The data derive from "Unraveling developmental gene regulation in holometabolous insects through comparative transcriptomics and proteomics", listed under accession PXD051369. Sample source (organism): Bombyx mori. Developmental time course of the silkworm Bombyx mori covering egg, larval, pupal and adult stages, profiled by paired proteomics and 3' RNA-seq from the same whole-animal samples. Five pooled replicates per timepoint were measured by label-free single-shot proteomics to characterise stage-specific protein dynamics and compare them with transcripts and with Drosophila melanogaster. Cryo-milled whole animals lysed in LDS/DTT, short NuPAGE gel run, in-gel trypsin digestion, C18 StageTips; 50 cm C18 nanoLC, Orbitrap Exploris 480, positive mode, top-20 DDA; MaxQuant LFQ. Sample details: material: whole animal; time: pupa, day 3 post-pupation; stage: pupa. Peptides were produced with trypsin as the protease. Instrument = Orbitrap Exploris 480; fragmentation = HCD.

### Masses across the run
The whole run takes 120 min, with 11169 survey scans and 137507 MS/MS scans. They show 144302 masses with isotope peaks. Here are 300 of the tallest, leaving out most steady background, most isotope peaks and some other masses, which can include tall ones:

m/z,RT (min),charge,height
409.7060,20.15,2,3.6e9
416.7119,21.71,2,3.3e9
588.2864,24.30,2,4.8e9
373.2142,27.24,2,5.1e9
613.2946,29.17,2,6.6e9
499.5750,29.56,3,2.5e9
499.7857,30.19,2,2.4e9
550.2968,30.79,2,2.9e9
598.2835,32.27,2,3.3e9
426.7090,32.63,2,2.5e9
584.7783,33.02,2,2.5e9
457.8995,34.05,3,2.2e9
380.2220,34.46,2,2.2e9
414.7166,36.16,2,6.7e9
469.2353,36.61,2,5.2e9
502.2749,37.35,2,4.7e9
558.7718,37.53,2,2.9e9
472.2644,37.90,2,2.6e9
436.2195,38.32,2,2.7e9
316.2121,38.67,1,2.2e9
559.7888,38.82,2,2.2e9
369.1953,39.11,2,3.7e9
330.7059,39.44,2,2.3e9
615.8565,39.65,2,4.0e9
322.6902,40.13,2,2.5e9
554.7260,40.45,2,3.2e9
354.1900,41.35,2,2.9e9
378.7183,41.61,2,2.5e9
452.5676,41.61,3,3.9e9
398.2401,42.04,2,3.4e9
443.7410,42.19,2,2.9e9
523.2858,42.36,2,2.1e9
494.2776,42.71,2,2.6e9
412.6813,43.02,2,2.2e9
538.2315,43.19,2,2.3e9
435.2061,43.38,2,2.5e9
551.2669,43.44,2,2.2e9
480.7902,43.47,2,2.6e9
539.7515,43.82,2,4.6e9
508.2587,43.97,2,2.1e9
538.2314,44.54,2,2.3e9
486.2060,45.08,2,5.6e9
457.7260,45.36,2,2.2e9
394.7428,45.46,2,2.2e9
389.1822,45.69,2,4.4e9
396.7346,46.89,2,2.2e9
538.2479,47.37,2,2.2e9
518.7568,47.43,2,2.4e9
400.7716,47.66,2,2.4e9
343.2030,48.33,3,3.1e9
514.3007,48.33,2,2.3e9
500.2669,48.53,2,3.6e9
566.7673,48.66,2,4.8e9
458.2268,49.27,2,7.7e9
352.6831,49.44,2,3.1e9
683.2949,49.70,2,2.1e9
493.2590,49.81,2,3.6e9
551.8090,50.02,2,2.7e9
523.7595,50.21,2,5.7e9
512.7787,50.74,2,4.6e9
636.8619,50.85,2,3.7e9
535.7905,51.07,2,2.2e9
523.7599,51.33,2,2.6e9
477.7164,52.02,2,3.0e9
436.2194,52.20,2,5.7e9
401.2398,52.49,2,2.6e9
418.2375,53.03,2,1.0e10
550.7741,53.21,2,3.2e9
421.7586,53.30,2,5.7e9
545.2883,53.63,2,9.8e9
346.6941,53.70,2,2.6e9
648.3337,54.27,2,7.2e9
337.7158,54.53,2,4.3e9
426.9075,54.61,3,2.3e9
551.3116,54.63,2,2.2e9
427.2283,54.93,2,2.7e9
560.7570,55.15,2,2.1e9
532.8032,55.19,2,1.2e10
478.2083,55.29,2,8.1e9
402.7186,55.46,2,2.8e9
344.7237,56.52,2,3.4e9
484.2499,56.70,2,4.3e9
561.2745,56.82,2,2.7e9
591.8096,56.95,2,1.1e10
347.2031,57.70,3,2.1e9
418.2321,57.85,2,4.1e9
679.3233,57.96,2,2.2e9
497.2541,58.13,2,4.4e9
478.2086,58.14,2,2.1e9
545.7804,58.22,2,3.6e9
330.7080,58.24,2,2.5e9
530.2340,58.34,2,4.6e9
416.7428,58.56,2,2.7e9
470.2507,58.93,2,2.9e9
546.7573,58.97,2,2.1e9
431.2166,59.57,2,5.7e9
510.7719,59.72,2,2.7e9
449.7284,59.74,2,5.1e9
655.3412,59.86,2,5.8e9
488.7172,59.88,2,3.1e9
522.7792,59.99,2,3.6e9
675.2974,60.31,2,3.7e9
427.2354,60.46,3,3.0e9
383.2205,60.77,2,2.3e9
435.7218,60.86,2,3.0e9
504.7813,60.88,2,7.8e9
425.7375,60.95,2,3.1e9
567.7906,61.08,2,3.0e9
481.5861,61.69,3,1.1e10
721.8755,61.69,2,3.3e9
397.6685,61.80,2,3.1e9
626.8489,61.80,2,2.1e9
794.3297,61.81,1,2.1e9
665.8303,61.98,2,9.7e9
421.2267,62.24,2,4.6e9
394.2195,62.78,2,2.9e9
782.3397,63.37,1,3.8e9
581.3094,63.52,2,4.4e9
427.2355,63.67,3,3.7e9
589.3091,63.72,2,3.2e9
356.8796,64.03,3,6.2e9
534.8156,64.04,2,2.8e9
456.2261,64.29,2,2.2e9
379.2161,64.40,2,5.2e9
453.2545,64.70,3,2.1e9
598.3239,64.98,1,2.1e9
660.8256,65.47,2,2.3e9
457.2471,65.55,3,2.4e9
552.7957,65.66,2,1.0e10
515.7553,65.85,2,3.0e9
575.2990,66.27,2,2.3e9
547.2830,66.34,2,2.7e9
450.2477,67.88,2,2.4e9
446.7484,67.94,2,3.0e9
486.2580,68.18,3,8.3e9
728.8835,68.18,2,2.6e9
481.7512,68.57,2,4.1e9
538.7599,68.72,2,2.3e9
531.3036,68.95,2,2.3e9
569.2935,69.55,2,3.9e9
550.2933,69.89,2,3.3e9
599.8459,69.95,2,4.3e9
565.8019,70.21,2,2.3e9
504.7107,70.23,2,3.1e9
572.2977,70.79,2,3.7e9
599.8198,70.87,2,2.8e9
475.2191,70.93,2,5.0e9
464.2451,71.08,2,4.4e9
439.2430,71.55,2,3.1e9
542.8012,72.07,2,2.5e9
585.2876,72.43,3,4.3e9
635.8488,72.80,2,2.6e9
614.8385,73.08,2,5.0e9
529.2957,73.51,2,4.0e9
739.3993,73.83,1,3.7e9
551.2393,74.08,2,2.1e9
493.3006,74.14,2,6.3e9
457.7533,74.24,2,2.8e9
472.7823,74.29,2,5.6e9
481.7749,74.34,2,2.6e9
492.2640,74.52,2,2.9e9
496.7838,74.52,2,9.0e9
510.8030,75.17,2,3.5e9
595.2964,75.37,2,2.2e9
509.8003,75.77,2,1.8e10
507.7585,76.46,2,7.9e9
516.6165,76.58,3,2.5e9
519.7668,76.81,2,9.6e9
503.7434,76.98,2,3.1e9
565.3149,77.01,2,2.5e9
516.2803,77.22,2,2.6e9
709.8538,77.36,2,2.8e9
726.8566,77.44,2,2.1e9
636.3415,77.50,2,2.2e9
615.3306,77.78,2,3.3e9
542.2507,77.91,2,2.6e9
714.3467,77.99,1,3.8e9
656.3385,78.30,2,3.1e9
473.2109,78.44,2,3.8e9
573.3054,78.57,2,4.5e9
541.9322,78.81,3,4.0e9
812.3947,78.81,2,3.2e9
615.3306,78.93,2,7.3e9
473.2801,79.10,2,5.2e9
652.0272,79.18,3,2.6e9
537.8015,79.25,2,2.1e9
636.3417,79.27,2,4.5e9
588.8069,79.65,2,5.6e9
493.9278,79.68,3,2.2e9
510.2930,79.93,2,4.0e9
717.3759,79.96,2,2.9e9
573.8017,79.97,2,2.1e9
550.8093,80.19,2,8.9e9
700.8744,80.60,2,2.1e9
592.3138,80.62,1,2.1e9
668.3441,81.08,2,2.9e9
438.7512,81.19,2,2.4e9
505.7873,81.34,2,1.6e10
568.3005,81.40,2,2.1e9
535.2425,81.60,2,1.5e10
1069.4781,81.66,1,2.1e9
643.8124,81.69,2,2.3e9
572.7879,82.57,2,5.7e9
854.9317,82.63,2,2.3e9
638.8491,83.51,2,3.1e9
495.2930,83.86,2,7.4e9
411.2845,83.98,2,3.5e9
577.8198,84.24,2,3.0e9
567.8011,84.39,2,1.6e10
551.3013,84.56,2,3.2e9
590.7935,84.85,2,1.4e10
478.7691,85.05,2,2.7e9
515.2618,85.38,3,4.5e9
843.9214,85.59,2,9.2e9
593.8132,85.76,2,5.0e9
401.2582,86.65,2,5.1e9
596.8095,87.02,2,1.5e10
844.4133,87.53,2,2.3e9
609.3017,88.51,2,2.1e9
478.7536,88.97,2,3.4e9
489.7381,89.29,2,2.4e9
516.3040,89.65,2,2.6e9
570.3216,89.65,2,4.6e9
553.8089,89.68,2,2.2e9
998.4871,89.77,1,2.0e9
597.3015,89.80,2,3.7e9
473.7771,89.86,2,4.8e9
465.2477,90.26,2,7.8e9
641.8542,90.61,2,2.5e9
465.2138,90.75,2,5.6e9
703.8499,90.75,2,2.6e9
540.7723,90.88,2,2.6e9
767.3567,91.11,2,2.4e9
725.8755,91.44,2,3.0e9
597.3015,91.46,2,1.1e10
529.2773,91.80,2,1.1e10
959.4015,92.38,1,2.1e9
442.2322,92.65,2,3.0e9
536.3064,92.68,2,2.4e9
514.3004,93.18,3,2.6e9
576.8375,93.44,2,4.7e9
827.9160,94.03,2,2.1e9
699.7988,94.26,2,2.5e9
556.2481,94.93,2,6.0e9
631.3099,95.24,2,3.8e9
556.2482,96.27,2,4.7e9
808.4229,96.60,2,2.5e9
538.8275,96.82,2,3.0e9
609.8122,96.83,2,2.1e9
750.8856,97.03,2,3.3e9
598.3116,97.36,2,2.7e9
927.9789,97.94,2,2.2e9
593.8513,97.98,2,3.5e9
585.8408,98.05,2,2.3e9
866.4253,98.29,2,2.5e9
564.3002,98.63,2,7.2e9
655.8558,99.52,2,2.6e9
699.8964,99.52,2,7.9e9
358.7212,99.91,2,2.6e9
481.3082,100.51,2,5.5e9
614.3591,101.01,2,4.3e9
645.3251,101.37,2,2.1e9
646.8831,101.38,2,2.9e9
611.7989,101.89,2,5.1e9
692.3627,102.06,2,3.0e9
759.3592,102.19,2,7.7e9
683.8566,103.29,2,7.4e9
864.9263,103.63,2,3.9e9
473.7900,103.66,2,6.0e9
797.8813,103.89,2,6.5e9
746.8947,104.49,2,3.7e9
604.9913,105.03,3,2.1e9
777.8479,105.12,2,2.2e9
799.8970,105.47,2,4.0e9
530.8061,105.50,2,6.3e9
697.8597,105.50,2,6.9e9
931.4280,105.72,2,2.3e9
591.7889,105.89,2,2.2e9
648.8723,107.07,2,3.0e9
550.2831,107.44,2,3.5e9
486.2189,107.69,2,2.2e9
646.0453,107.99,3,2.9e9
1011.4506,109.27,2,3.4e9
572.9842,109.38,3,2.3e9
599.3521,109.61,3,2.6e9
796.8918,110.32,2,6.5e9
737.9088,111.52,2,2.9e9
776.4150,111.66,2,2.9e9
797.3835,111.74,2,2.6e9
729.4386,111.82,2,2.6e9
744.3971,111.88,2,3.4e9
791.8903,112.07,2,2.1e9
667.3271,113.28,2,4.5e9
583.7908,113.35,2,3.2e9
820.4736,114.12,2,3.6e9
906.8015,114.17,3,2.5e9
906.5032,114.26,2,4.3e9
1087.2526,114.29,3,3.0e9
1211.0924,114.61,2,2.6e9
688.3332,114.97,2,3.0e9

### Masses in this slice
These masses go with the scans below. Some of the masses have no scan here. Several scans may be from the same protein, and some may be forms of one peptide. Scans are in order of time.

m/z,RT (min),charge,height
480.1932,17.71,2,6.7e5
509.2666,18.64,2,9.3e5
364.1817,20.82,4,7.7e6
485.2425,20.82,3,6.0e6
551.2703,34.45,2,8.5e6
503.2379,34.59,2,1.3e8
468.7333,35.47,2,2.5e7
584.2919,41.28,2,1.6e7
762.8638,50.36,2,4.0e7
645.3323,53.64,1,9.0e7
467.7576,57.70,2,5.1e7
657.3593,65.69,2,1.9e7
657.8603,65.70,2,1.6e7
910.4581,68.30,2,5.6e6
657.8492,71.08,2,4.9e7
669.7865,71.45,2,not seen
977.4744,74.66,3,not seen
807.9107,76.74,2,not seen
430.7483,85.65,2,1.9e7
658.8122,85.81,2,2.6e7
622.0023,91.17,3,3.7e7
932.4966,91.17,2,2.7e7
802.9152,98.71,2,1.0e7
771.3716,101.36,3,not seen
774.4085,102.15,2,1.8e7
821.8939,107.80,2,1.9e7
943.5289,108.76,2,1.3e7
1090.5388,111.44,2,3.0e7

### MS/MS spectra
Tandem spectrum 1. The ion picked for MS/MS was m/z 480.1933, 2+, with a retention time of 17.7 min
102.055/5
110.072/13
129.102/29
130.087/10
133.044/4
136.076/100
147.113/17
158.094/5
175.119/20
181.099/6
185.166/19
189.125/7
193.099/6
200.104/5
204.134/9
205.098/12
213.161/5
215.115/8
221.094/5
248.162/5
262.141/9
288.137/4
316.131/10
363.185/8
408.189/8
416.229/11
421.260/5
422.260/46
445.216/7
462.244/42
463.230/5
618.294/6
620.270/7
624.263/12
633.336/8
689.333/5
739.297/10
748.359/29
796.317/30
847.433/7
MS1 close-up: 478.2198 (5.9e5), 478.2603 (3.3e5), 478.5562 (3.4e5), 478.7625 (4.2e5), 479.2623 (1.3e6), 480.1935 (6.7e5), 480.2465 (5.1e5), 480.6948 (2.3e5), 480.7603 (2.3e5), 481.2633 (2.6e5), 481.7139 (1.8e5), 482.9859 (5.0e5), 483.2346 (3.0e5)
Explained peaks: 147.113 y1 +K, 248.162 y2 +T, 408.189 y3 +C[Carbamidomethyl], 624.263 y5 +SE, 739.297 y6 +D, 796.317 y7 +G, 221.094 b2 +YG, 129.102 y1-H2O, 130.087 y1-NH3, 193.099 a2, 102.055 immonium E, 133.044 immonium C(cam), 136.076 immonium Y
Possible peptides:
* YGDSEC[Carbamidomethyl]TK (confident, 99%)
Source protein: Odorant binding protein (fmxg18C17, C4TQH4)

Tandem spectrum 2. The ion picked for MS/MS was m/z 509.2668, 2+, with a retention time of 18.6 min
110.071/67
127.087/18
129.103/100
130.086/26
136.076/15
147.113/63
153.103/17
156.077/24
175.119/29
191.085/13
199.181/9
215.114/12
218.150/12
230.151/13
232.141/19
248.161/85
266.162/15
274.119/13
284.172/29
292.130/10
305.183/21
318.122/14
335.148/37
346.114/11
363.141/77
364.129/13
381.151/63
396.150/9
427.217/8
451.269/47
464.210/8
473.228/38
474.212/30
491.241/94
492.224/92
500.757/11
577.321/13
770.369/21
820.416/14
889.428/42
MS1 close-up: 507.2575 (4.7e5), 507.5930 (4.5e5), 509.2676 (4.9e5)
Explained peaks: no ion series assigned
Possible peptides: not identified

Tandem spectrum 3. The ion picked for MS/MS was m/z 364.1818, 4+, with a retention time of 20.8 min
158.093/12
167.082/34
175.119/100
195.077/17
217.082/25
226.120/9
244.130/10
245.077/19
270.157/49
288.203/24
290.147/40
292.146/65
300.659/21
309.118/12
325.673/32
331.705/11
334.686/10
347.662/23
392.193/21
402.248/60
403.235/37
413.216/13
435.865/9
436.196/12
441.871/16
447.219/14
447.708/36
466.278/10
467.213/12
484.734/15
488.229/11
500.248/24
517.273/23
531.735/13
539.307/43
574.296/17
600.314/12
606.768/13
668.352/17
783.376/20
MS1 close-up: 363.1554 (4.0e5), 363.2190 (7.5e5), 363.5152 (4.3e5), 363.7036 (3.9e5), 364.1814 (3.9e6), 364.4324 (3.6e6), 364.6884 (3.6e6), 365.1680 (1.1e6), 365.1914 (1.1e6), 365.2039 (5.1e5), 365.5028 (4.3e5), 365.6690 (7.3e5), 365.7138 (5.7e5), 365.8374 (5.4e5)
Explained peaks: 175.119 y1 +R, 288.203 y2 +I, 402.248 y3 +N, 539.307 y4 +H, 270.157 y4²⁺, 668.352 y5 +E, 783.376 y6 +D, 392.193 y6²⁺, 484.734 y8²⁺ +GQ, 606.768 y10²⁺ +DE, 158.093 y1-NH3, 325.673 y5-H2O²⁺, 447.219 y7-H2O²⁺, 447.708 y7-NH3²⁺, 217.082 int. DE-CO, 244.130 int. KD, 245.077 int. DE
Possible peptides:
* IKDEGQDEHNIR (confident, 99%)
Source protein: Tubulin-specific chaperone A (A0A8R2G8W0)

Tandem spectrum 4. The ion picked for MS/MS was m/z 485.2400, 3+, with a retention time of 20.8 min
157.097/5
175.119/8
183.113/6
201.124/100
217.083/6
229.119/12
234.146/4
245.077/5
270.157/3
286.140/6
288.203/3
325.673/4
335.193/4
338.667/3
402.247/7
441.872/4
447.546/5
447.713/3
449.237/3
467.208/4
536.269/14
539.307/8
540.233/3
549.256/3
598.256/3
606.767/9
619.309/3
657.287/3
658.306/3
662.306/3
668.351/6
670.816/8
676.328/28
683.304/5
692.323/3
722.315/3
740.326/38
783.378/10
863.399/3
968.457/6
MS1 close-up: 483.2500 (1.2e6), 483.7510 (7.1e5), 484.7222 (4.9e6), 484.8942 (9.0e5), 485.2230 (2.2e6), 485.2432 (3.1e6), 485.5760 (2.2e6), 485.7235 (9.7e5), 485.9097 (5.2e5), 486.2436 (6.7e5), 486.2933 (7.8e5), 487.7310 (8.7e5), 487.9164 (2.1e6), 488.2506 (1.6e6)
Same neutral mass as scan 3, in a different charge state and at about the same time. Shared peaks include scan 3's y1, y2, y3, y4, y4²⁺, y5, y6 and y10²⁺.
Explained peaks: 175.119 y1 +R, 288.203 y2 +I, 402.247 y3 +N, 539.307 y4 +H, 270.157 y4²⁺, 668.351 y5 +E, 783.378 y6 +D, 968.457 y8 +GQ, 549.256 y9²⁺ +E, 606.767 y10²⁺ +D, 670.816 y11²⁺ +K, 447.546 y11³⁺, 325.673 y5-H2O²⁺, 447.713 y7-NH3²⁺, 598.256 y10-NH3²⁺, 662.306 y11-NH3²⁺
Possible peptides:
* IKDEGQDEHNIR (confident, 99%)
Source protein: Tubulin-specific chaperone A (A0A8R2G8W0)
Likely also present: DLGM[Oxidation]SNTSK/2 at m/z 484.72, with 229.119 b2, 234.146 y2, 286.140 b3, 335.193 y3, 449.237 y4, 536.269 y5, 683.304 y6, 740.326 y7

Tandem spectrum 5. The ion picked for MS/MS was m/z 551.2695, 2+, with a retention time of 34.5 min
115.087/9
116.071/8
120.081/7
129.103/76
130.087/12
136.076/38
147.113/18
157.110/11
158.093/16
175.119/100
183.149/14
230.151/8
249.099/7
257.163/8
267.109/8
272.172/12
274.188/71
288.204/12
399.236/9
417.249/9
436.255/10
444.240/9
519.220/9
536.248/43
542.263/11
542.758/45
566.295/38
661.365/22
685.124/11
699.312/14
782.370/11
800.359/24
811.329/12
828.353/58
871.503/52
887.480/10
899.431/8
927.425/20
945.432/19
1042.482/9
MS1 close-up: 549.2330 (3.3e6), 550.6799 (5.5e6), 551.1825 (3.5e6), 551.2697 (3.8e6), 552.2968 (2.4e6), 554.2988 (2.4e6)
Explained peaks: 175.119 y1 +R, 274.188 y2 +V, 566.295 y4 +YE, 782.370 y6 +TD, 945.432 y7 +Y, 536.248 b4, 699.312 b5 +Y, 828.353 b6 +E, 927.425 b7 +V, 157.110 y1-H2O, 158.093 y1-NH3, 257.163 y2-NH3, 519.220 b4-NH3, 811.329 b6-NH3, 800.359 a6, 899.431 a7, 542.263 precursor-H2O²⁺, 542.758 precursor-NH3²⁺, 136.076 immonium Y
Possible peptides:
* RYTDYEVR (confident, 99%)
Source protein: Sorting nexin-3 (A0A8R2ANZ4)

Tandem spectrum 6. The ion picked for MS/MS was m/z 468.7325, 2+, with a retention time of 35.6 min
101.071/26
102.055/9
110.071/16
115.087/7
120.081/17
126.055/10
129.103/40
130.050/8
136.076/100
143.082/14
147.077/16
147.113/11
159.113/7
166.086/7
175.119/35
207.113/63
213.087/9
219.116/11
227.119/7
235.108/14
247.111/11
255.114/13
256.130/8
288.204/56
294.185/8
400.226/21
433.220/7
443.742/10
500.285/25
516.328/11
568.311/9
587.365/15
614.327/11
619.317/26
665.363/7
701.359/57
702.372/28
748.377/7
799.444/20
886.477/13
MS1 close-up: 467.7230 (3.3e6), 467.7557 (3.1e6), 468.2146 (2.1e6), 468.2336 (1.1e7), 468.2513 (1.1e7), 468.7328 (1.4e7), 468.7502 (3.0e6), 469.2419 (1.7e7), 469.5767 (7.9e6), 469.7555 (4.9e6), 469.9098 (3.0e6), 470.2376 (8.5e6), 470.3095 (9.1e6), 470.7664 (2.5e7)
Explained peaks: 175.119 y1 +R, 288.204 y2 +L, 500.285 y4 +PD, 614.327 y5 +N, 701.359 y6 +S, 235.108 b2 +AY, 207.113 a2, 213.087 int. PD, 136.076 immonium Y
Possible peptides:
* AYSNPDLR as its M+1 isotope (confident, 99%)
Source protein: Uncharacterized protein (A0A8R2M196)

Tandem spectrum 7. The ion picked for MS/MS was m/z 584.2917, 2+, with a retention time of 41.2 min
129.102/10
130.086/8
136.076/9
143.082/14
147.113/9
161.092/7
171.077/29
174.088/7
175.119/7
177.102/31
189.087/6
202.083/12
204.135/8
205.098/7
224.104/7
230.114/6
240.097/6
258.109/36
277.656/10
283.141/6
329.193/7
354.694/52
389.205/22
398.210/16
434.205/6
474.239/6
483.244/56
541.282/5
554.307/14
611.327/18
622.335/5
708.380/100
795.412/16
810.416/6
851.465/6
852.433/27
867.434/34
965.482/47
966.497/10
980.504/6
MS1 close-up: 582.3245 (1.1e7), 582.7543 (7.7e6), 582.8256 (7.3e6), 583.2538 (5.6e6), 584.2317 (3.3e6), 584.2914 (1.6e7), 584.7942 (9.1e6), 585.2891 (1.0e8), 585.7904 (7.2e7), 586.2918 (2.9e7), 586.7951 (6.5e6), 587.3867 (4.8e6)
Explained peaks: 175.119 y1 +R, 622.335 y5, 810.416 y7 +ST, 867.434 y8 +G, 966.497 y9 +V, 202.083 b2 +NS, 283.141 b3-H2O, 174.088 a2, 136.076 immonium Y
Possible peptides:
* NSVGSTGYLNR (probable, 90%)
Source protein: Uncharacterized protein (A0A8R2M196)

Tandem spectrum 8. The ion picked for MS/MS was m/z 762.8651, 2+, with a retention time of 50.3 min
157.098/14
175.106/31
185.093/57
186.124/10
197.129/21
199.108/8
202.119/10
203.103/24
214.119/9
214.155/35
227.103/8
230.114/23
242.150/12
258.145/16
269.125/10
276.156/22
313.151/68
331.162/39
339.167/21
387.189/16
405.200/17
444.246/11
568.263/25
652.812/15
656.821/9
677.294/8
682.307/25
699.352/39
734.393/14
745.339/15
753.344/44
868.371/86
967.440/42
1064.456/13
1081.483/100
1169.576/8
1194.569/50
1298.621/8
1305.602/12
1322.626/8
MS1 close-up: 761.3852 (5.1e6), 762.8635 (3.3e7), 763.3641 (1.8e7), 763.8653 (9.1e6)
Explained peaks: 276.156 y2 +EK, 405.200 y3 +E, 568.263 y4 +Y, 682.307 y5 +N, 753.344 y6 +A, 868.371 y7 +D, 967.440 y8 +V, 1081.483 y9 +N, 1194.569 y10 +I, 1322.626 y11 +Q, 203.103 b2 +TT, 331.162 b3 +Q, 444.246 b4 +I, 258.145 y2-H2O, 387.189 y3-H2O, 1064.456 y9-NH3, 1305.602 y11-NH3, 652.812 y11-H2O²⁺, 185.093 b2-H2O, 313.151 b3-H2O, 175.106 a2, 186.124 int. NV-CO, 202.119 int. TQ-CO, 214.119 int. NV, 214.155 int. QI-CO, 230.114 int. TQ, 242.150 int. QI
Possible peptides:
* TTQINVDANYEEK (confident, 99%)
Source protein: Odorant binding protein (fmxg18C17, C4TQH4)

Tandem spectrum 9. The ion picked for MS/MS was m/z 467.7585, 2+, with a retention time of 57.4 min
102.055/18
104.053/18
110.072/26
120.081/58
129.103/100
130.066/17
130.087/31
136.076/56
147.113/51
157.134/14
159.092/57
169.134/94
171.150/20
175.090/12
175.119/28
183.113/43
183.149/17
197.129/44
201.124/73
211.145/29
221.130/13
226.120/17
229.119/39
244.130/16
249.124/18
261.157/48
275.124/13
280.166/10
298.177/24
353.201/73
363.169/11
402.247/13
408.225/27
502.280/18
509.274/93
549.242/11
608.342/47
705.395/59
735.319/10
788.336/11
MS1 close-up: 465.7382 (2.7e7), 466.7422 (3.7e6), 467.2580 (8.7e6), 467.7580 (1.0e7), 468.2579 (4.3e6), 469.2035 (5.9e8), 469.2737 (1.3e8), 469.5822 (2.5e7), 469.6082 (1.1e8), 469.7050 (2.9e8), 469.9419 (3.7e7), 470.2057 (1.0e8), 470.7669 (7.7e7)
Explained peaks: 147.113 y1 +K, 261.157 y2 +N, 408.225 y3 +F, 509.274 y4 +T, 608.342 y5 +V, 705.395 y6 +P, 353.201 y6²⁺, 229.119 b2 +LD, 129.103 y1-H2O, 130.087 y1-NH3, 244.130 y2-NH3, 201.124 a2, 298.177 a3, 169.134 int. PV-CO, 197.129 int. PV, 221.130 int. TF-CO, 249.124 int. TF, 363.169 int. TFN, 120.081 immonium F
Possible peptides:
* LDPVTFNK as its M+1 isotope (confident, 99%)
Source protein: Odorant binding protein (fmxg18C17, C4TQH4)

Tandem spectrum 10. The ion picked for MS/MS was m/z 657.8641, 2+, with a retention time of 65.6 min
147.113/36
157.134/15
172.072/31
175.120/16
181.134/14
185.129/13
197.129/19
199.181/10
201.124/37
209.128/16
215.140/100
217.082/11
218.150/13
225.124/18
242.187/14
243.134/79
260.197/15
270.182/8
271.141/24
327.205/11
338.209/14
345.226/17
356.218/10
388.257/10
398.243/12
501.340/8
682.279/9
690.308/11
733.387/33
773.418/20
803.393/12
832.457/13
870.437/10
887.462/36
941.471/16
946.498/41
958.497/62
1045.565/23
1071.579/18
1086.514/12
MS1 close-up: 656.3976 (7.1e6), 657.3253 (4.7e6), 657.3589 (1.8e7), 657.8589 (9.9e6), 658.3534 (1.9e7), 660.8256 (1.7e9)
Explained peaks: 147.113 y1 +K, 260.197 y2 +I, 773.418 y7, 887.462 y8 +N, 958.497 y9 +A, 1071.579 y10 +I, 243.134 b2 +EL, 356.218 b3 +I, 242.187 y2-H2O, 870.437 y8-NH3, 941.471 y9-NH3, 225.124 b2-H2O, 338.209 b3-H2O, 215.140 a2, 157.134 int. IA-CO, 172.072 int. NG, 185.129 int. IA
Possible peptides:
* ELIANNGNDIIK as its M+1 isotope (probable, 90%)
Source protein: Odorant binding protein (fmxg18C17, C4TQH4)

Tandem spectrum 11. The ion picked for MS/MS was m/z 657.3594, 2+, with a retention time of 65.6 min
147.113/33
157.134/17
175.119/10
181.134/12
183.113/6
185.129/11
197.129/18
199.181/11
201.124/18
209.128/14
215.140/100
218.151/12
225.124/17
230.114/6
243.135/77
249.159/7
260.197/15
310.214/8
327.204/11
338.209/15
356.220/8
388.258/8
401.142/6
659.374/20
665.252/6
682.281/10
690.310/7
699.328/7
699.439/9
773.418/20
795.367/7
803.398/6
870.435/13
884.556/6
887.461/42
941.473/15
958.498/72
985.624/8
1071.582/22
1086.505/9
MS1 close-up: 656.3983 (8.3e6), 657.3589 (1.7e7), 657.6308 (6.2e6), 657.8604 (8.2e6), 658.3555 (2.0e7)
Explained peaks: 147.113 y1 +K, 260.197 y2 +I, 659.374 y6, 773.418 y7 +N, 887.461 y8 +N, 958.498 y9 +A, 1071.582 y10 +I, 243.135 b2 +EL, 356.220 b3 +I, 870.435 y8-NH3, 941.473 y9-NH3, 225.124 b2-H2O, 338.209 b3-H2O, 215.140 a2, 157.134 int. IA-CO, 185.129 int. IA, 401.142 int. NGND
Possible peptides:
* ELIANNGNDIIK (confident, 99%)
Source protein: Odorant binding protein (fmxg18C17, C4TQH4)

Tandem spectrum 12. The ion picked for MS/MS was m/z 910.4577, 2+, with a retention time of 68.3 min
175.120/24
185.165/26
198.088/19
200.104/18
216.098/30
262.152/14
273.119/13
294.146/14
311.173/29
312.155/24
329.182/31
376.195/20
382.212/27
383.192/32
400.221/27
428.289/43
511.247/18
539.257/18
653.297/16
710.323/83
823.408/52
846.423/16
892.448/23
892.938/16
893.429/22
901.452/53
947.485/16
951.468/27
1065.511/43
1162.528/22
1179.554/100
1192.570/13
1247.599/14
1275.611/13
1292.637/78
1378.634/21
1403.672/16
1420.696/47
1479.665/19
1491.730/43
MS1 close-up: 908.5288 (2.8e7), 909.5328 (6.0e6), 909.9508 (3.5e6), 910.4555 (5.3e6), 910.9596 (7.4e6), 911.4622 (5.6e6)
Explained peaks: 175.120 y1 +R, 262.152 y2 +S, 376.195 y3 +N, 539.257 y4 +Y, 653.297 y5 +N, 710.323 y6 +G, 823.408 y7 +L, 951.468 y8 +Q, 1065.511 y9 +N, 1179.554 y10 +N, 1292.637 y11 +L, 1420.696 y12 +Q, 1491.730 y13 +A, 846.423 y15²⁺ +SL, 216.098 b2 +QS, 329.182 b3 +L, 400.221 b4 +A, 1162.528 y10-NH3, 1275.611 y11-NH3, 1403.672 y12-NH3, 198.088 b2-H2O, 311.173 b3-H2O, 312.155 b3-NH3, 382.212 b4-H2O, 383.192 b4-NH3, 901.452 precursor-H2O²⁺, 200.104 int. AQ
Possible peptides:
* QSLAQLNNQLGNYNSR (confident, 99%)
Source protein: Uncharacterized protein (A0A8R2M196)

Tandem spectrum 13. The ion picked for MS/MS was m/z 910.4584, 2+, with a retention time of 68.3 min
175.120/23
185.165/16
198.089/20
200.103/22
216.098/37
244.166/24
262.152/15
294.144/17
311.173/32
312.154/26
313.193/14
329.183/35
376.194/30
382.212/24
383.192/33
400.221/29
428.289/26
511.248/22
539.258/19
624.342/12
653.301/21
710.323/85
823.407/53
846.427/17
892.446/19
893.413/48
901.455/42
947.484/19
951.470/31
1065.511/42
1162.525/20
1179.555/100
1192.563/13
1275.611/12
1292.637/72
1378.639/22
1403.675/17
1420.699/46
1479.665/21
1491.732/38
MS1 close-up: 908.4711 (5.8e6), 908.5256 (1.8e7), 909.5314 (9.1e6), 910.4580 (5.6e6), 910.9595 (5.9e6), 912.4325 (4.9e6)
Same precursor as scan 12 and at about the same time. Recurring here: that scan's y7, y8, y9, y10, y11, y12, y13 and y15²⁺.
Explained peaks: 175.120 y1 +R, 262.152 y2 +S, 376.194 y3 +N, 539.258 y4 +Y, 653.301 y5 +N, 710.323 y6 +G, 823.407 y7 +L, 951.470 y8 +Q, 1065.511 y9 +N, 1179.555 y10 +N, 1292.637 y11 +L, 1420.699 y12 +Q, 1491.732 y13 +A, 846.427 y15²⁺ +SL, 216.098 b2 +QS, 329.183 b3 +L, 400.221 b4 +A, 1162.525 y10-NH3, 1275.611 y11-NH3, 1403.675 y12-NH3, 198.089 b2-H2O, 311.173 b3-H2O, 312.154 b3-NH3, 382.212 b4-H2O, 383.192 b4-NH3, 511.248 b5-NH3, 624.342 b6-NH3, 901.455 precursor-H2O²⁺, 200.103 int. AQ
Possible peptides:
* QSLAQLNNQLGNYNSR (confident, 99%)
Source protein: Uncharacterized protein (A0A8R2M196)

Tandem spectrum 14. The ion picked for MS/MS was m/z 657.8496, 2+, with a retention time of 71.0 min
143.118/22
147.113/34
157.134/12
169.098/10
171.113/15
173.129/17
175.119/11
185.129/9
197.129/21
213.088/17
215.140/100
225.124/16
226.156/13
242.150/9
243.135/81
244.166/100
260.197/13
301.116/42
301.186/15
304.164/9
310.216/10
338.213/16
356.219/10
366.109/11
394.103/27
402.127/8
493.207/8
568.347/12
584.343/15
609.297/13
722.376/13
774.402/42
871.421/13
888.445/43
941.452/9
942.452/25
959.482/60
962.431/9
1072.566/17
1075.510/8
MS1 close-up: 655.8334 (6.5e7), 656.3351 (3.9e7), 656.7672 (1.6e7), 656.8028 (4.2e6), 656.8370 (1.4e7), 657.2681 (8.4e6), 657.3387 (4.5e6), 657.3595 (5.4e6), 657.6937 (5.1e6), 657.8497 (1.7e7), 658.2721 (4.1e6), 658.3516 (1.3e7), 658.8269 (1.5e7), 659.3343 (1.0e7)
Relative to scan 11, this peptide measures about 0.98 Da heavier. Shared peaks include scan 11's b2, b3, y1 and y2. Shifted by that mass: that scan's y7 to 774.402, y8 to 888.445, y9 to 959.482, y10 to 1072.566.
Explained peaks: 147.113 y1 +K, 260.197 y2 +I, 774.402 y7, 888.445 y8 +N, 959.482 y9 +A, 1072.566 y10 +I, 243.135 b2 +EL, 356.219 b3 +I, 584.343 y5-H2O, 871.421 y8-NH3, 942.452 y9-NH3, 225.124 b2-H2O, 215.140 a2, 157.134 int. IA-CO, 185.129 int. IA, 301.116 int. ANN[Deamidated], 402.127 int. N[Deamidated]GND
Possible peptides:
* ELIANN[Deamidated]GNDIIK (likely, 70%)
* ELIANNGN[Deamidated]DIIK (unlikely, 20%)
Source protein: Odorant binding protein (fmxg18C17, C4TQH4)

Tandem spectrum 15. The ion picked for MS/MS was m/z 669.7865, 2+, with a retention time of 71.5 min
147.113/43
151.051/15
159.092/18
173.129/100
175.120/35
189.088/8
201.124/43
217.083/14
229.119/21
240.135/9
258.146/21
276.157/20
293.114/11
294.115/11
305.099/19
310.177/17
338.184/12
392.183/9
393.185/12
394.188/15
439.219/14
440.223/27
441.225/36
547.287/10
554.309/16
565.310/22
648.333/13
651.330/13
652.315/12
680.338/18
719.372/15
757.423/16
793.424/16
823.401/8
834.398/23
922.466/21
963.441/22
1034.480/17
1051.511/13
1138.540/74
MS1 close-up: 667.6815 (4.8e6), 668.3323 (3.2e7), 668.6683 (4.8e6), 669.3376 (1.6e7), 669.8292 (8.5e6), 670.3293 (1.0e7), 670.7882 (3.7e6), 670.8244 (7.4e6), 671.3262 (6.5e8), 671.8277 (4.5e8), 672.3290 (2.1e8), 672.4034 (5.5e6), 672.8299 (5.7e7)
Explained peaks: 175.120 y1 +R, 547.287 y5, 648.333 y6 +T, 719.372 y7 +A, 834.398 y8 +D, 963.441 y9 +E, 1034.480 y10 +A, 305.099 b2 +[Acetyl]-MM
Possible peptides:
* [Acetyl]-MMAEDATAEATR (confident, 99%)
Source protein: Sorting nexin-3 (A0A8R2ANZ4)

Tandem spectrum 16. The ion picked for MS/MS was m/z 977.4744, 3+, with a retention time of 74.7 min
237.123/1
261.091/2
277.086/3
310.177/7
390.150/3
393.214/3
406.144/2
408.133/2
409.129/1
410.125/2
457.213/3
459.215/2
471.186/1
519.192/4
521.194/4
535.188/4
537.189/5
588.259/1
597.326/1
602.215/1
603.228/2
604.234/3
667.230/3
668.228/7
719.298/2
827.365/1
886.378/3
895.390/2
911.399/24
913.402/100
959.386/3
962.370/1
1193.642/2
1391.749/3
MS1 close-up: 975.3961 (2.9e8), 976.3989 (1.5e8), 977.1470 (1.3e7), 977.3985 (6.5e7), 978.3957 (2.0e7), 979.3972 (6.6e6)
Explained peaks: 1193.642 y11, 597.326 y11²⁺, 1391.749 y13 +PT, 237.123 a2
Possible peptides:
* TYGGNATEAPSGVN[Deamidated]FAPTPVATGQSLHQR as its M+1 isotope (unlikely, 30%)
* TYGGN[Deamidated]ATEAPSGVNFAPTPVATGQSLHQR as its M+1 isotope (unlikely, 30%)
* none of these (possible, 40%)
Source protein: Uncharacterized protein (A0A8R2M196), if the peptide is right

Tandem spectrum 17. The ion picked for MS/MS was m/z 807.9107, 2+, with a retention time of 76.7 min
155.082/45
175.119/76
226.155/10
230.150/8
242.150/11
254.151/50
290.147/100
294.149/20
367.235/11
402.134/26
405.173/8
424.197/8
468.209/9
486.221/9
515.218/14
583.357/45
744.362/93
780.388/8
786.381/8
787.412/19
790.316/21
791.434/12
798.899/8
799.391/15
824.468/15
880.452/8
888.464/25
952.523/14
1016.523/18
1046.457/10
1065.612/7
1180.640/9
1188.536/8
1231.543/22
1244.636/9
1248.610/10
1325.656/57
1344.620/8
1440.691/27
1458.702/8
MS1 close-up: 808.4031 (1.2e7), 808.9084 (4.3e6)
Explained peaks: 175.119 y1 +R, 583.357 y5, 787.412 y7 +GM[Oxidation], 888.464 y8 +T, 1016.523 y9 +Q, 1244.636 y11 +DL, 242.150 b3 +AGL, 486.221 b5 +ED, 824.468 y8-CH4SO, 952.523 y9-CH4SO, 1065.612 y10-CH4SO, 1180.640 y11-CH4SO, 468.209 b5-H2O
Possible peptides:
* AGLEDLQTGM[Oxidation]PPLTR (confident, 99%)
Source protein: Uncharacterized protein (A0A8R2M196)

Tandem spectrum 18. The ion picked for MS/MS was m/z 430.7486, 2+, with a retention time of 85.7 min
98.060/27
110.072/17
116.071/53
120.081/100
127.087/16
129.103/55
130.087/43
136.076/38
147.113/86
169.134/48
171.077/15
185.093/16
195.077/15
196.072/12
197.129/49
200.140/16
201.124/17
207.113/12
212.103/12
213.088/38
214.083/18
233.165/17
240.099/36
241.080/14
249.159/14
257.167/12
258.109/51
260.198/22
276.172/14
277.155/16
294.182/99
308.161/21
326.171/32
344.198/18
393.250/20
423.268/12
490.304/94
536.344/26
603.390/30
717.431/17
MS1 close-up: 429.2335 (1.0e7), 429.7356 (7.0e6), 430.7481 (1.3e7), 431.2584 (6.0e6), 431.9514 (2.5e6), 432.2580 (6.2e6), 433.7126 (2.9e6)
Explained peaks: 147.113 y1 +K, 294.182 y2 +F, 393.250 y3 +V, 490.304 y4 +P, 603.390 y5 +L, 717.431 y6 +N, 258.109 b2 +[Acetyl]-TN, 129.103 y1-H2O, 130.087 y1-NH3, 276.172 y2-H2O, 277.155 y2-NH3, 240.099 b2-H2O, 241.080 b2-NH3, 116.071 a1, 169.134 int. PV-CO, 197.129 int. PV, 344.198 int. PVF, 120.081 immonium F
Possible peptides:
* [Acetyl]-TNLPVFK (probable, 90%)
Source protein: Sorting nexin-3 (A0A8R2ANZ4)

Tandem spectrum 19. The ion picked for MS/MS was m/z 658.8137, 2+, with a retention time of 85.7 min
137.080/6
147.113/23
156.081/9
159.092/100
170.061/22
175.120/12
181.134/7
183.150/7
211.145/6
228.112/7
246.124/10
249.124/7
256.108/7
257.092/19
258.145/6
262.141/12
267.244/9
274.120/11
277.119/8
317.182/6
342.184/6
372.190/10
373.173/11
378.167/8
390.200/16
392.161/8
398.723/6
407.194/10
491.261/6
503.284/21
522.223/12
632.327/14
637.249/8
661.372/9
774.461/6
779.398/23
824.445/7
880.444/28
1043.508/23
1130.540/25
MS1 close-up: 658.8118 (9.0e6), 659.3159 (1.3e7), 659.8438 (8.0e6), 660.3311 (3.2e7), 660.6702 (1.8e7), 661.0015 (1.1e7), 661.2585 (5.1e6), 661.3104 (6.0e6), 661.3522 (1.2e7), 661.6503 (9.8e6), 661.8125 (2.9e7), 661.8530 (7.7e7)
Explained peaks: 147.113 y1 +K, 262.141 y2 +D, 390.200 y3 +Q, 503.284 y4 +L, 632.327 y5 +E, 779.398 y6 +F, 880.444 y7 +T, 1043.508 y8 +Y, 1130.540 y9 +S, 274.120 b2 +WS, 372.190 y3-H2O, 373.173 y3-NH3, 256.108 b2-H2O, 246.124 a2, 249.124 int. TF, 277.119 int. FE, 378.167 int. TFE, 159.092 immonium W
Possible peptides:
* WSYTFELQDK (confident, 99%)
Source protein: Odorant binding protein (fmxg18C17, C4TQH4)

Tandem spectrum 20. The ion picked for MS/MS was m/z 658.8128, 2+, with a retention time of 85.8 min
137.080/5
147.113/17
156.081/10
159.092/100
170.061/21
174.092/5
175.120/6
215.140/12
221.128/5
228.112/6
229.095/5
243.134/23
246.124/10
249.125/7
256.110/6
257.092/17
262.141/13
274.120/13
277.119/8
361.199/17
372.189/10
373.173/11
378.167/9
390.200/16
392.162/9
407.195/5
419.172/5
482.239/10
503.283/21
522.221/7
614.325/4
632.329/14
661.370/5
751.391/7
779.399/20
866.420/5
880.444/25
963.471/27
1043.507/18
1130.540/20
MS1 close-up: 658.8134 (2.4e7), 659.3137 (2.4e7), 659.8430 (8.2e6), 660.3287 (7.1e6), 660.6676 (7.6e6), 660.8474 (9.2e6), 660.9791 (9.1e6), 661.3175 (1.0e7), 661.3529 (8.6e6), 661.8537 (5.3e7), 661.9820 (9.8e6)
The same precursor as scan 19 and at about the same time. Shared peaks include that scan's y2, y3, y4, y5, y6, y7, y8 and y9.
Explained peaks: 147.113 y1 +K, 262.141 y2 +D, 390.200 y3 +Q, 503.283 y4 +L, 632.329 y5 +E, 779.399 y6 +F, 880.444 y7 +T, 1043.507 y8 +Y, 1130.540 y9 +S, 274.120 b2 +WS, 372.189 y3-H2O, 373.173 y3-NH3, 256.110 b2-H2O, 419.172 b3-H2O, 246.124 a2, 215.140 int. EL-CO, 221.128 int. TF-CO, 243.134 int. EL, 249.125 int. TF, 277.119 int. FE, 378.167 int. TFE, 159.092 immonium W
Possible peptides:
* WSYTFELQDK (confident, 99%)
Source protein: Odorant binding protein (fmxg18C17, C4TQH4)

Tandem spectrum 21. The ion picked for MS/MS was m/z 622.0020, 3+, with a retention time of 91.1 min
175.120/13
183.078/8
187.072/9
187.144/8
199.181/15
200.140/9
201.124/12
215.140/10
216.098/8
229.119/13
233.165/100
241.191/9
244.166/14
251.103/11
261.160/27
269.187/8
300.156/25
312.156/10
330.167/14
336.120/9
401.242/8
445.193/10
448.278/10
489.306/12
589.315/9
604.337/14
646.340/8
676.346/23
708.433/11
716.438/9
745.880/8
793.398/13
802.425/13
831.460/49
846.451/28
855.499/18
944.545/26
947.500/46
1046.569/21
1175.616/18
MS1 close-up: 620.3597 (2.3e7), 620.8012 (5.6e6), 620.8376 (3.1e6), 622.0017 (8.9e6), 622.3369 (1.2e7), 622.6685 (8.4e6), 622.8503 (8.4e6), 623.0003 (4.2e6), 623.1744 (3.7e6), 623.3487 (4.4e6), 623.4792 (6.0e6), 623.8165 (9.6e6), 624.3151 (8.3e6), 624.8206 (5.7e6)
Explained peaks: 244.166 y2 +PK, 589.315 y5 +GC[Carbamidomethyl]K, 676.346 y6 +S, 846.451 y8 +GL, 947.500 y9 +T, 1046.569 y10 +V, 1175.616 y11 +E, 745.880 y14²⁺ +TDV, 802.425 y15²⁺ +L, 261.160 b2 +FI, 330.167 y6-NH3²⁺, 233.165 a2, 187.144 int. LT-CO, 201.124 int. VT, 215.140 int. LT, 229.119 int. VE, 445.193 int. TDVE
Possible peptides:
* FILTDVEVTGLSGC[Carbamidomethyl]KPK (confident, 99%)
Source protein: Odorant binding protein (fmxg18C17, C4TQH4)

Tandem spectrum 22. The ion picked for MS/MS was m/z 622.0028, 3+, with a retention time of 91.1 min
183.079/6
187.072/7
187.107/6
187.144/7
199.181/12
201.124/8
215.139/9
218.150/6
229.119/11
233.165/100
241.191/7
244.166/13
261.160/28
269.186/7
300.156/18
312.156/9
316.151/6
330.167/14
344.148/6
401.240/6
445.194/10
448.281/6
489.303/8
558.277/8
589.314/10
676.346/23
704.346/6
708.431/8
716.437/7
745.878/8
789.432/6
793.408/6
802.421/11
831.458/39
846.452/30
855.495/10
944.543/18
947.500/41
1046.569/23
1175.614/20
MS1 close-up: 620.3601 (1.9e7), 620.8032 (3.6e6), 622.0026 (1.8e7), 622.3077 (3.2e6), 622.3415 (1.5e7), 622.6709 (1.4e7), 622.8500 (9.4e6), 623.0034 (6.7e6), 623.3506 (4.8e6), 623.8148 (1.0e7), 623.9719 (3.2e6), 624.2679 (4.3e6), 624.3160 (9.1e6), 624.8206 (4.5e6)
Same precursor as scan 21 and at about the same time. The peaks in common include scan 21's y5, y6, y8, y9, y10, y11, y14²⁺ and y15²⁺.
Explained peaks: 244.166 y2 +PK, 589.314 y5 +GC[Carbamidomethyl]K, 676.346 y6 +S, 789.432 y7 +L, 846.452 y8 +G, 947.500 y9 +T, 1046.569 y10 +V, 1175.614 y11 +E, 745.878 y14²⁺ +TDV, 802.421 y15²⁺ +L, 261.160 b2 +FI, 330.167 y6-NH3²⁺, 233.165 a2, 187.144 int. LT-CO, 201.124 int. VT, 215.139 int. LT, 229.119 int. VE, 316.151 int. TDV, 344.148 int. DVE, 445.194 int. TDVE
Possible peptides:
* FILTDVEVTGLSGC[Carbamidomethyl]KPK (confident, 99%)
Source protein: Odorant binding protein (fmxg18C17, C4TQH4)

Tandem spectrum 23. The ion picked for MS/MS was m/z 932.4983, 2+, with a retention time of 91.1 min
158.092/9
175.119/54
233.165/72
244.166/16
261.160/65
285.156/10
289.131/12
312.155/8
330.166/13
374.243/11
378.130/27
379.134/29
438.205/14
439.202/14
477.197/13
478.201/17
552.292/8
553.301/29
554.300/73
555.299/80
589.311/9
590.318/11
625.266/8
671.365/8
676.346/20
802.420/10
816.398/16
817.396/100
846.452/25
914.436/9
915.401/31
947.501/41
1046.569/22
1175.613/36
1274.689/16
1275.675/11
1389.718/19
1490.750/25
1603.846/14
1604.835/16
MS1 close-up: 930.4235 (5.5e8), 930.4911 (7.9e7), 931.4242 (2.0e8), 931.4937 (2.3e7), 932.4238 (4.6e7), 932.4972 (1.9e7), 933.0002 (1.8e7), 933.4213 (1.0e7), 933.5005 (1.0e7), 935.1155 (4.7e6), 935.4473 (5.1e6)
The same neutral mass as scan 21, in a different charge state and at about the same time. The peaks in common include that scan's y2, y5, y6, y8, y9, y10, y11 and y15²⁺.
Explained peaks: 244.166 y2 +PK, 589.311 y5 +GC[Carbamidomethyl]K, 676.346 y6 +S, 846.452 y8 +GL, 947.501 y9 +T, 1046.569 y10 +V, 1175.613 y11 +E, 1274.689 y12 +V, 1389.718 y13 +D, 1490.750 y14 +T, 1603.846 y15 +L, 802.420 y15²⁺, 261.160 b2 +FI, 374.243 b3 +L, 590.318 b5 +TD, 1275.675 b12, 233.165 a2, 289.131 int. C[Carbamidomethyl]K, 312.155 int. LTD-H2O, 330.166 int. LTD, 1604.835 y15 iso1
Possible peptides:
* FILTDVEVTGLSGC[Carbamidomethyl]KPK (confident, 99%)
Source protein: Odorant binding protein (fmxg18C17, C4TQH4)

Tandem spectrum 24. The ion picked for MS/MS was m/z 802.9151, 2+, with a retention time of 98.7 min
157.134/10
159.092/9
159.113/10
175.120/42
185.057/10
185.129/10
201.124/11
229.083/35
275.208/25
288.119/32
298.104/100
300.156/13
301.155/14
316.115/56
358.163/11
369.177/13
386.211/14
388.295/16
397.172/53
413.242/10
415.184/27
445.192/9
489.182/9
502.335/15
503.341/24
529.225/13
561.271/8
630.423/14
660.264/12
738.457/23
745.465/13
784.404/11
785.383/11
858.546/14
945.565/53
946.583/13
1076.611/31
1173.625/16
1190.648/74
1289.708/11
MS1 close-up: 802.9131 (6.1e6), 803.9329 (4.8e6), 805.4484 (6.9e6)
Explained peaks: 275.208 y2 +KK, 388.295 y3 +I, 630.423 y5 +EI, 858.546 y7 +LD, 945.565 y8 +S, 1076.611 y9 +M, 1190.648 y10 +N, 1289.708 y11 +V, 229.083 b2 +[Acetyl]-AD, 316.115 b3 +S, 415.184 b4 +V, 529.225 b5 +N, 660.264 b6 +M, 1173.625 y10-NH3, 298.104 b3-H2O, 397.172 b4-H2O, 288.119 a3, 201.124 int. SL, 358.163 int. LDE, 445.192 int. SLDE
Possible peptides:
* [Acetyl]-ADSVNMSLDEIIKK (confident, 99%)
Source protein: Uncharacterized protein (A0A8R2M196)

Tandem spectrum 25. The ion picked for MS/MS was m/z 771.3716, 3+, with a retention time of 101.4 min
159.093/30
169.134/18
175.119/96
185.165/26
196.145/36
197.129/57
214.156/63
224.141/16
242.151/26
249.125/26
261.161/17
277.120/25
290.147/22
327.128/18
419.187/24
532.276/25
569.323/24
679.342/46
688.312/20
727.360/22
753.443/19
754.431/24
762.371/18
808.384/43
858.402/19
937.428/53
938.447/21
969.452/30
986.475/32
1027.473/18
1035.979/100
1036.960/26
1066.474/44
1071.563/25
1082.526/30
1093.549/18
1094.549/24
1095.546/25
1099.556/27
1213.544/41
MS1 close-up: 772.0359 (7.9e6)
Explained peaks: 175.119 y1 +R, 290.147 y2 +D, 419.187 y3 +E, 532.276 y4 +I, 679.342 y5 +F, 808.384 y6 +E, 937.428 y7 +E, 1066.474 y8 +E, 1213.544 y9 +F, 1035.979 y17²⁺, 242.151 b2 +QL, 986.475 b9, 1099.556 b10 +I, 1027.473 y17-NH3²⁺, 224.141 b2-H2O, 969.452 b9-NH3, 1082.526 b10-NH3, 938.447 b16-H2O²⁺, 214.156 a2, 1071.563 a10, 249.125 int. FE-CO, 261.161 int. IF, 277.120 int. FE
Possible peptides:
* QLPFRGDDGIFEEEFIEDR (probable, 90%)
Source protein: Sorting nexin-3 (A0A8R2ANZ4)

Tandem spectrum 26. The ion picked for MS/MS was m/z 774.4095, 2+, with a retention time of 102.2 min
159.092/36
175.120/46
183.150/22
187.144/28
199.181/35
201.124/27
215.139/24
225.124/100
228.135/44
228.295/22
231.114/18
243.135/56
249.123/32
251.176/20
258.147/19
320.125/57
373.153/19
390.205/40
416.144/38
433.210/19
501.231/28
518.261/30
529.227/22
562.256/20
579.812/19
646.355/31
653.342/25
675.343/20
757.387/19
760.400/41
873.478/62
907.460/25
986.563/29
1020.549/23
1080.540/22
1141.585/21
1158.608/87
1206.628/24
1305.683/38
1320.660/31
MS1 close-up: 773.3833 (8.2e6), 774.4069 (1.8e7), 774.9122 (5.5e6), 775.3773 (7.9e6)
Explained peaks: 518.261 y4, 646.355 y5 +K, 760.400 y6 +N, 873.478 y7 +L, 986.563 y8 +I, 1158.608 y10 +GD, 579.812 y10²⁺, 1305.683 y11 +F, 653.342 y11²⁺, 243.135 b2 +[Acetyl]-SI, 390.205 b3 +F, 562.256 b5 +GD, 675.343 b6 +I, 258.147 y2-NH3, 501.231 y4-NH3, 1141.585 y10-NH3, 225.124 b2-H2O, 215.139 a2, 228.135 int. LN, 320.125 int. FGD, 433.210 int. IFGD
Possible peptides:
* [Acetyl]-SIFGDILNKNEQK (confident, 99%)
Source protein: Mitochondrial import inner membrane translocase subunit Tim23 (101740917, A0A8R2AGP1)

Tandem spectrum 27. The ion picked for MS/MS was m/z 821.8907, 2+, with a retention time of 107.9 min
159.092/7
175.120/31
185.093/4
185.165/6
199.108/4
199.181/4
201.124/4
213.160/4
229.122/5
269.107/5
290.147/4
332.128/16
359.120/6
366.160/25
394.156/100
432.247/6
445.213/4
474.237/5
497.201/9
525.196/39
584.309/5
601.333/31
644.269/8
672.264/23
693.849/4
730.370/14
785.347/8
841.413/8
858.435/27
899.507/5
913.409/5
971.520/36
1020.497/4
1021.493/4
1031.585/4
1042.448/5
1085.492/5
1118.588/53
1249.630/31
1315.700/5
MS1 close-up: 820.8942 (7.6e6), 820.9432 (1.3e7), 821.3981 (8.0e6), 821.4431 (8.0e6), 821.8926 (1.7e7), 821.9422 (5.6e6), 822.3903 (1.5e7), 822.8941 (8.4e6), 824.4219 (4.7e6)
Explained peaks: 175.120 y1 +R, 290.147 y2 +D, 601.333 y5 +PTI, 730.370 y6 +E, 858.435 y7 +Q, 971.520 y8 +L, 1118.588 y9 +F, 1249.630 y10 +M, 693.849 y11²⁺ +H, 394.156 b3 +C[Pyro-carbamidomethyl]LH, 525.196 b4 +M, 672.264 b5 +F, 785.347 b6 +L, 913.409 b7 +Q, 1042.448 b8 +E, 584.309 y5-NH3, 841.413 y7-NH3, 366.160 a3, 497.201 a4, 644.269 a5, 199.108 int. PT, 269.107 int. HM
Possible peptides:
* C[Pyro-carbamidomethyl]LHMFLQEPTIDR (likely, 75%)
* none of these (unlikely, 25%)
Source protein: Sorting nexin-3 (A0A8R2ANZ4), if the peptide is right

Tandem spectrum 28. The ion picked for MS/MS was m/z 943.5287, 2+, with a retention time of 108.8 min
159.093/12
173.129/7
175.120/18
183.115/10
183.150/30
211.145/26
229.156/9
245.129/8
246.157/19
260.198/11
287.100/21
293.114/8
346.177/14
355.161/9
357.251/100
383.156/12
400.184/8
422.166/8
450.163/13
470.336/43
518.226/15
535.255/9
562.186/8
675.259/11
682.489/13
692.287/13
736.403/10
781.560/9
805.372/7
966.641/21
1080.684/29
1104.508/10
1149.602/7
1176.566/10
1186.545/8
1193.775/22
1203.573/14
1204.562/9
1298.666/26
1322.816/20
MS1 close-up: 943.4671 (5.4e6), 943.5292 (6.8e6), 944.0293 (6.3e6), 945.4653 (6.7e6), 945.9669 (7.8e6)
Explained peaks: 260.198 y2 +IK, 357.251 y3 +P, 470.336 y4 +L, 682.489 y6 +LV, 781.560 y7 +V, 966.641 y9 +GQ, 1080.684 y10 +N, 1193.775 y11 +L, 1322.816 y12 +E, 400.184 b4, 692.287 b6 +YE, 805.372 b7 +L, 1104.508 b10 +NGQ, 1203.573 b11 +V, 383.156 b4-NH3, 675.259 b6-NH3, 1186.545 b11-NH3, 183.150 int. LP-CO, 211.145 int. LP, 287.100 int. N[Deamidated]GN, 293.114 int. YE, 450.163 int. N[Deamidated]GNY
Possible peptides:
* LN[Deamidated]GNYELNGQVLVLPIK as its M+1 isotope (probable, 85%)
* none of these (unlikely, 15%)
Source protein: Odorant binding protein (fmxg18C17, C4TQH4)

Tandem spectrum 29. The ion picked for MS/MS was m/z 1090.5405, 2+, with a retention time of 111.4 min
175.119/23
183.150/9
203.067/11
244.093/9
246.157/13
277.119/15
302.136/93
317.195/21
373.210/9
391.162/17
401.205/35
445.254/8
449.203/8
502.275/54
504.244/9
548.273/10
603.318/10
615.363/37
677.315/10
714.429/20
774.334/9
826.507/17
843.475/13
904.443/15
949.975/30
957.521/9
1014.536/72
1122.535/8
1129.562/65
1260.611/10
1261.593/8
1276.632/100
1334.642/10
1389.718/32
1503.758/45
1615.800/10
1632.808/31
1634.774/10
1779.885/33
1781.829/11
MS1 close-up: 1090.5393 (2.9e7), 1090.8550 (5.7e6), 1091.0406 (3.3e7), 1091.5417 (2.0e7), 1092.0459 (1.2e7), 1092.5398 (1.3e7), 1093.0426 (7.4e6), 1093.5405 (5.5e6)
Explained peaks: 175.119 y1 +R, 246.157 y2 +A, 317.195 y3 +A, 445.254 y4 +Q, 502.275 y5 +G, 615.363 y6 +L, 714.429 y7 +V, 843.475 y8 +E, 957.521 y9 +N, 1014.536 y10 +G, 1129.562 y11 +D, 1276.632 y12 +F, 1389.718 y13 +L, 1503.758 y14 +N, 1632.808 y15 +E, 1779.885 y16 +F, 203.067 b2 +SD, 302.136 b3 +V, 401.205 b4 +V, 548.273 b5 +F, 677.315 b6 +E, 904.443 b8 +NL, 774.334 b7-NH3, 373.210 a4, 244.093 int. EN, 277.119 int. FE, 391.162 int. FEN, 504.244 int. FENL
Possible peptides:
* SDVVFENLFDGNEVLGQAAR (confident, 99%)
Source protein: Odorant binding protein (fmxg18C17, C4TQH4)

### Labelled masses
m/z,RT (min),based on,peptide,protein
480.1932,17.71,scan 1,YGDSEC[Carbamidomethyl]TK,fmxg18C17
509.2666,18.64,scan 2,not assigned,-
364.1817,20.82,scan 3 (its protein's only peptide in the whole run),IKDEGQDEHNIR,Tubulin-specific chaperone A (A0A8R2G8W0) (rests on one peptide)
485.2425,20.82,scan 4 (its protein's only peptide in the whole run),IKDEGQDEHNIR,Tubulin-specific chaperone A (A0A8R2G8W0) (rests on one peptide)
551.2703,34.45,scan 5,RYTDYEVR,Sorting nexin-3 (A0A8R2ANZ4)
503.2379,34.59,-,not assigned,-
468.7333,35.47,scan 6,AYSNPDLR as its M+1 isotope,Uncharacterized protein (A0A8R2M196)
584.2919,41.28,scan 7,NSVGSTGYLNR,Uncharacterized protein (A0A8R2M196)
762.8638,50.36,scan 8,TTQINVDANYEEK,fmxg18C17
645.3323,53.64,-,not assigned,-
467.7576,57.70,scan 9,LDPVTFNK as its M+1 isotope,fmxg18C17
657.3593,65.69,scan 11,ELIANNGNDIIK,fmxg18C17
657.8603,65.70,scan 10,ELIANNGNDIIK as its M+1 isotope,fmxg18C17
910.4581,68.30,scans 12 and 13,QSLAQLNNQLGNYNSR,Uncharacterized protein (A0A8R2M196)
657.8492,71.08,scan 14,ELIANN[Deamidated]GNDIIK (site uncertain),fmxg18C17
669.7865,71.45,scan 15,[Acetyl]-MMAEDATAEATR,Sorting nexin-3 (A0A8R2ANZ4)
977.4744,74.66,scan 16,TYGGNATEAPSGVN[Deamidated]FAPTPVATGQSLHQR as its M+1 isotope (only a guess),"Uncharacterized protein (A0A8R2M196), if the peptide is right"
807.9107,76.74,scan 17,AGLEDLQTGM[Oxidation]PPLTR,Uncharacterized protein (A0A8R2M196)
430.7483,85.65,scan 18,[Acetyl]-TNLPVFK,Sorting nexin-3 (A0A8R2ANZ4)
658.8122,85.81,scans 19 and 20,WSYTFELQDK,fmxg18C17
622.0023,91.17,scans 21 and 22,FILTDVEVTGLSGC[Carbamidomethyl]KPK,fmxg18C17
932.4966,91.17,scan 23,FILTDVEVTGLSGC[Carbamidomethyl]KPK,fmxg18C17
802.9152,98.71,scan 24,[Acetyl]-ADSVNMSLDEIIKK,Uncharacterized protein (A0A8R2M196)
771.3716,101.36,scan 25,QLPFRGDDGIFEEEFIEDR,Sorting nexin-3 (A0A8R2ANZ4)
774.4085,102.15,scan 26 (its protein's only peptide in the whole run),[Acetyl]-SIFGDILNKNEQK,Mitochondrial import inner membrane translocase subunit Tim23 (A0A8R2AGP1) (rests on one peptide)
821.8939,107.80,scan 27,C[Pyro-carbamidomethyl]LHMFLQEPTIDR (uncertain),"Sorting nexin-3 (A0A8R2ANZ4), if the peptide is right"
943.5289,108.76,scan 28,LN[Deamidated]GNYELNGQVLVLPIK as its M+1 isotope,fmxg18C17
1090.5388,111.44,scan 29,SDVVFENLFDGNEVLGQAAR,fmxg18C17

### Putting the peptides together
- Scans 1, 8, 9, 10, 11, 14, 19, 20, 21, 22, 23, 28 and 29: 8 peptides of Odorant binding protein (fmxg18C17, C4TQH4). These scans cover residues 29-36, 58-65, 75-91, 109-125, 136-148 and 162-203 of its 236 residues.
- Scans 5, 15, 18 and 25: 4 peptides of Sorting nexin-3 (A0A8R2ANZ4). These scans cover residues 1-12, 49-56, 59-65 and 104-122 of its 166 residues. Scan 27 may belong here too.
- Scans 6, 7, 12, 13, 17 and 24: 5 peptides of Uncharacterized protein (A0A8R2M196). These scans cover residues 2-15, 117-131, 147-154 and 254-280 of its 377 residues. Scan 16 may belong here too.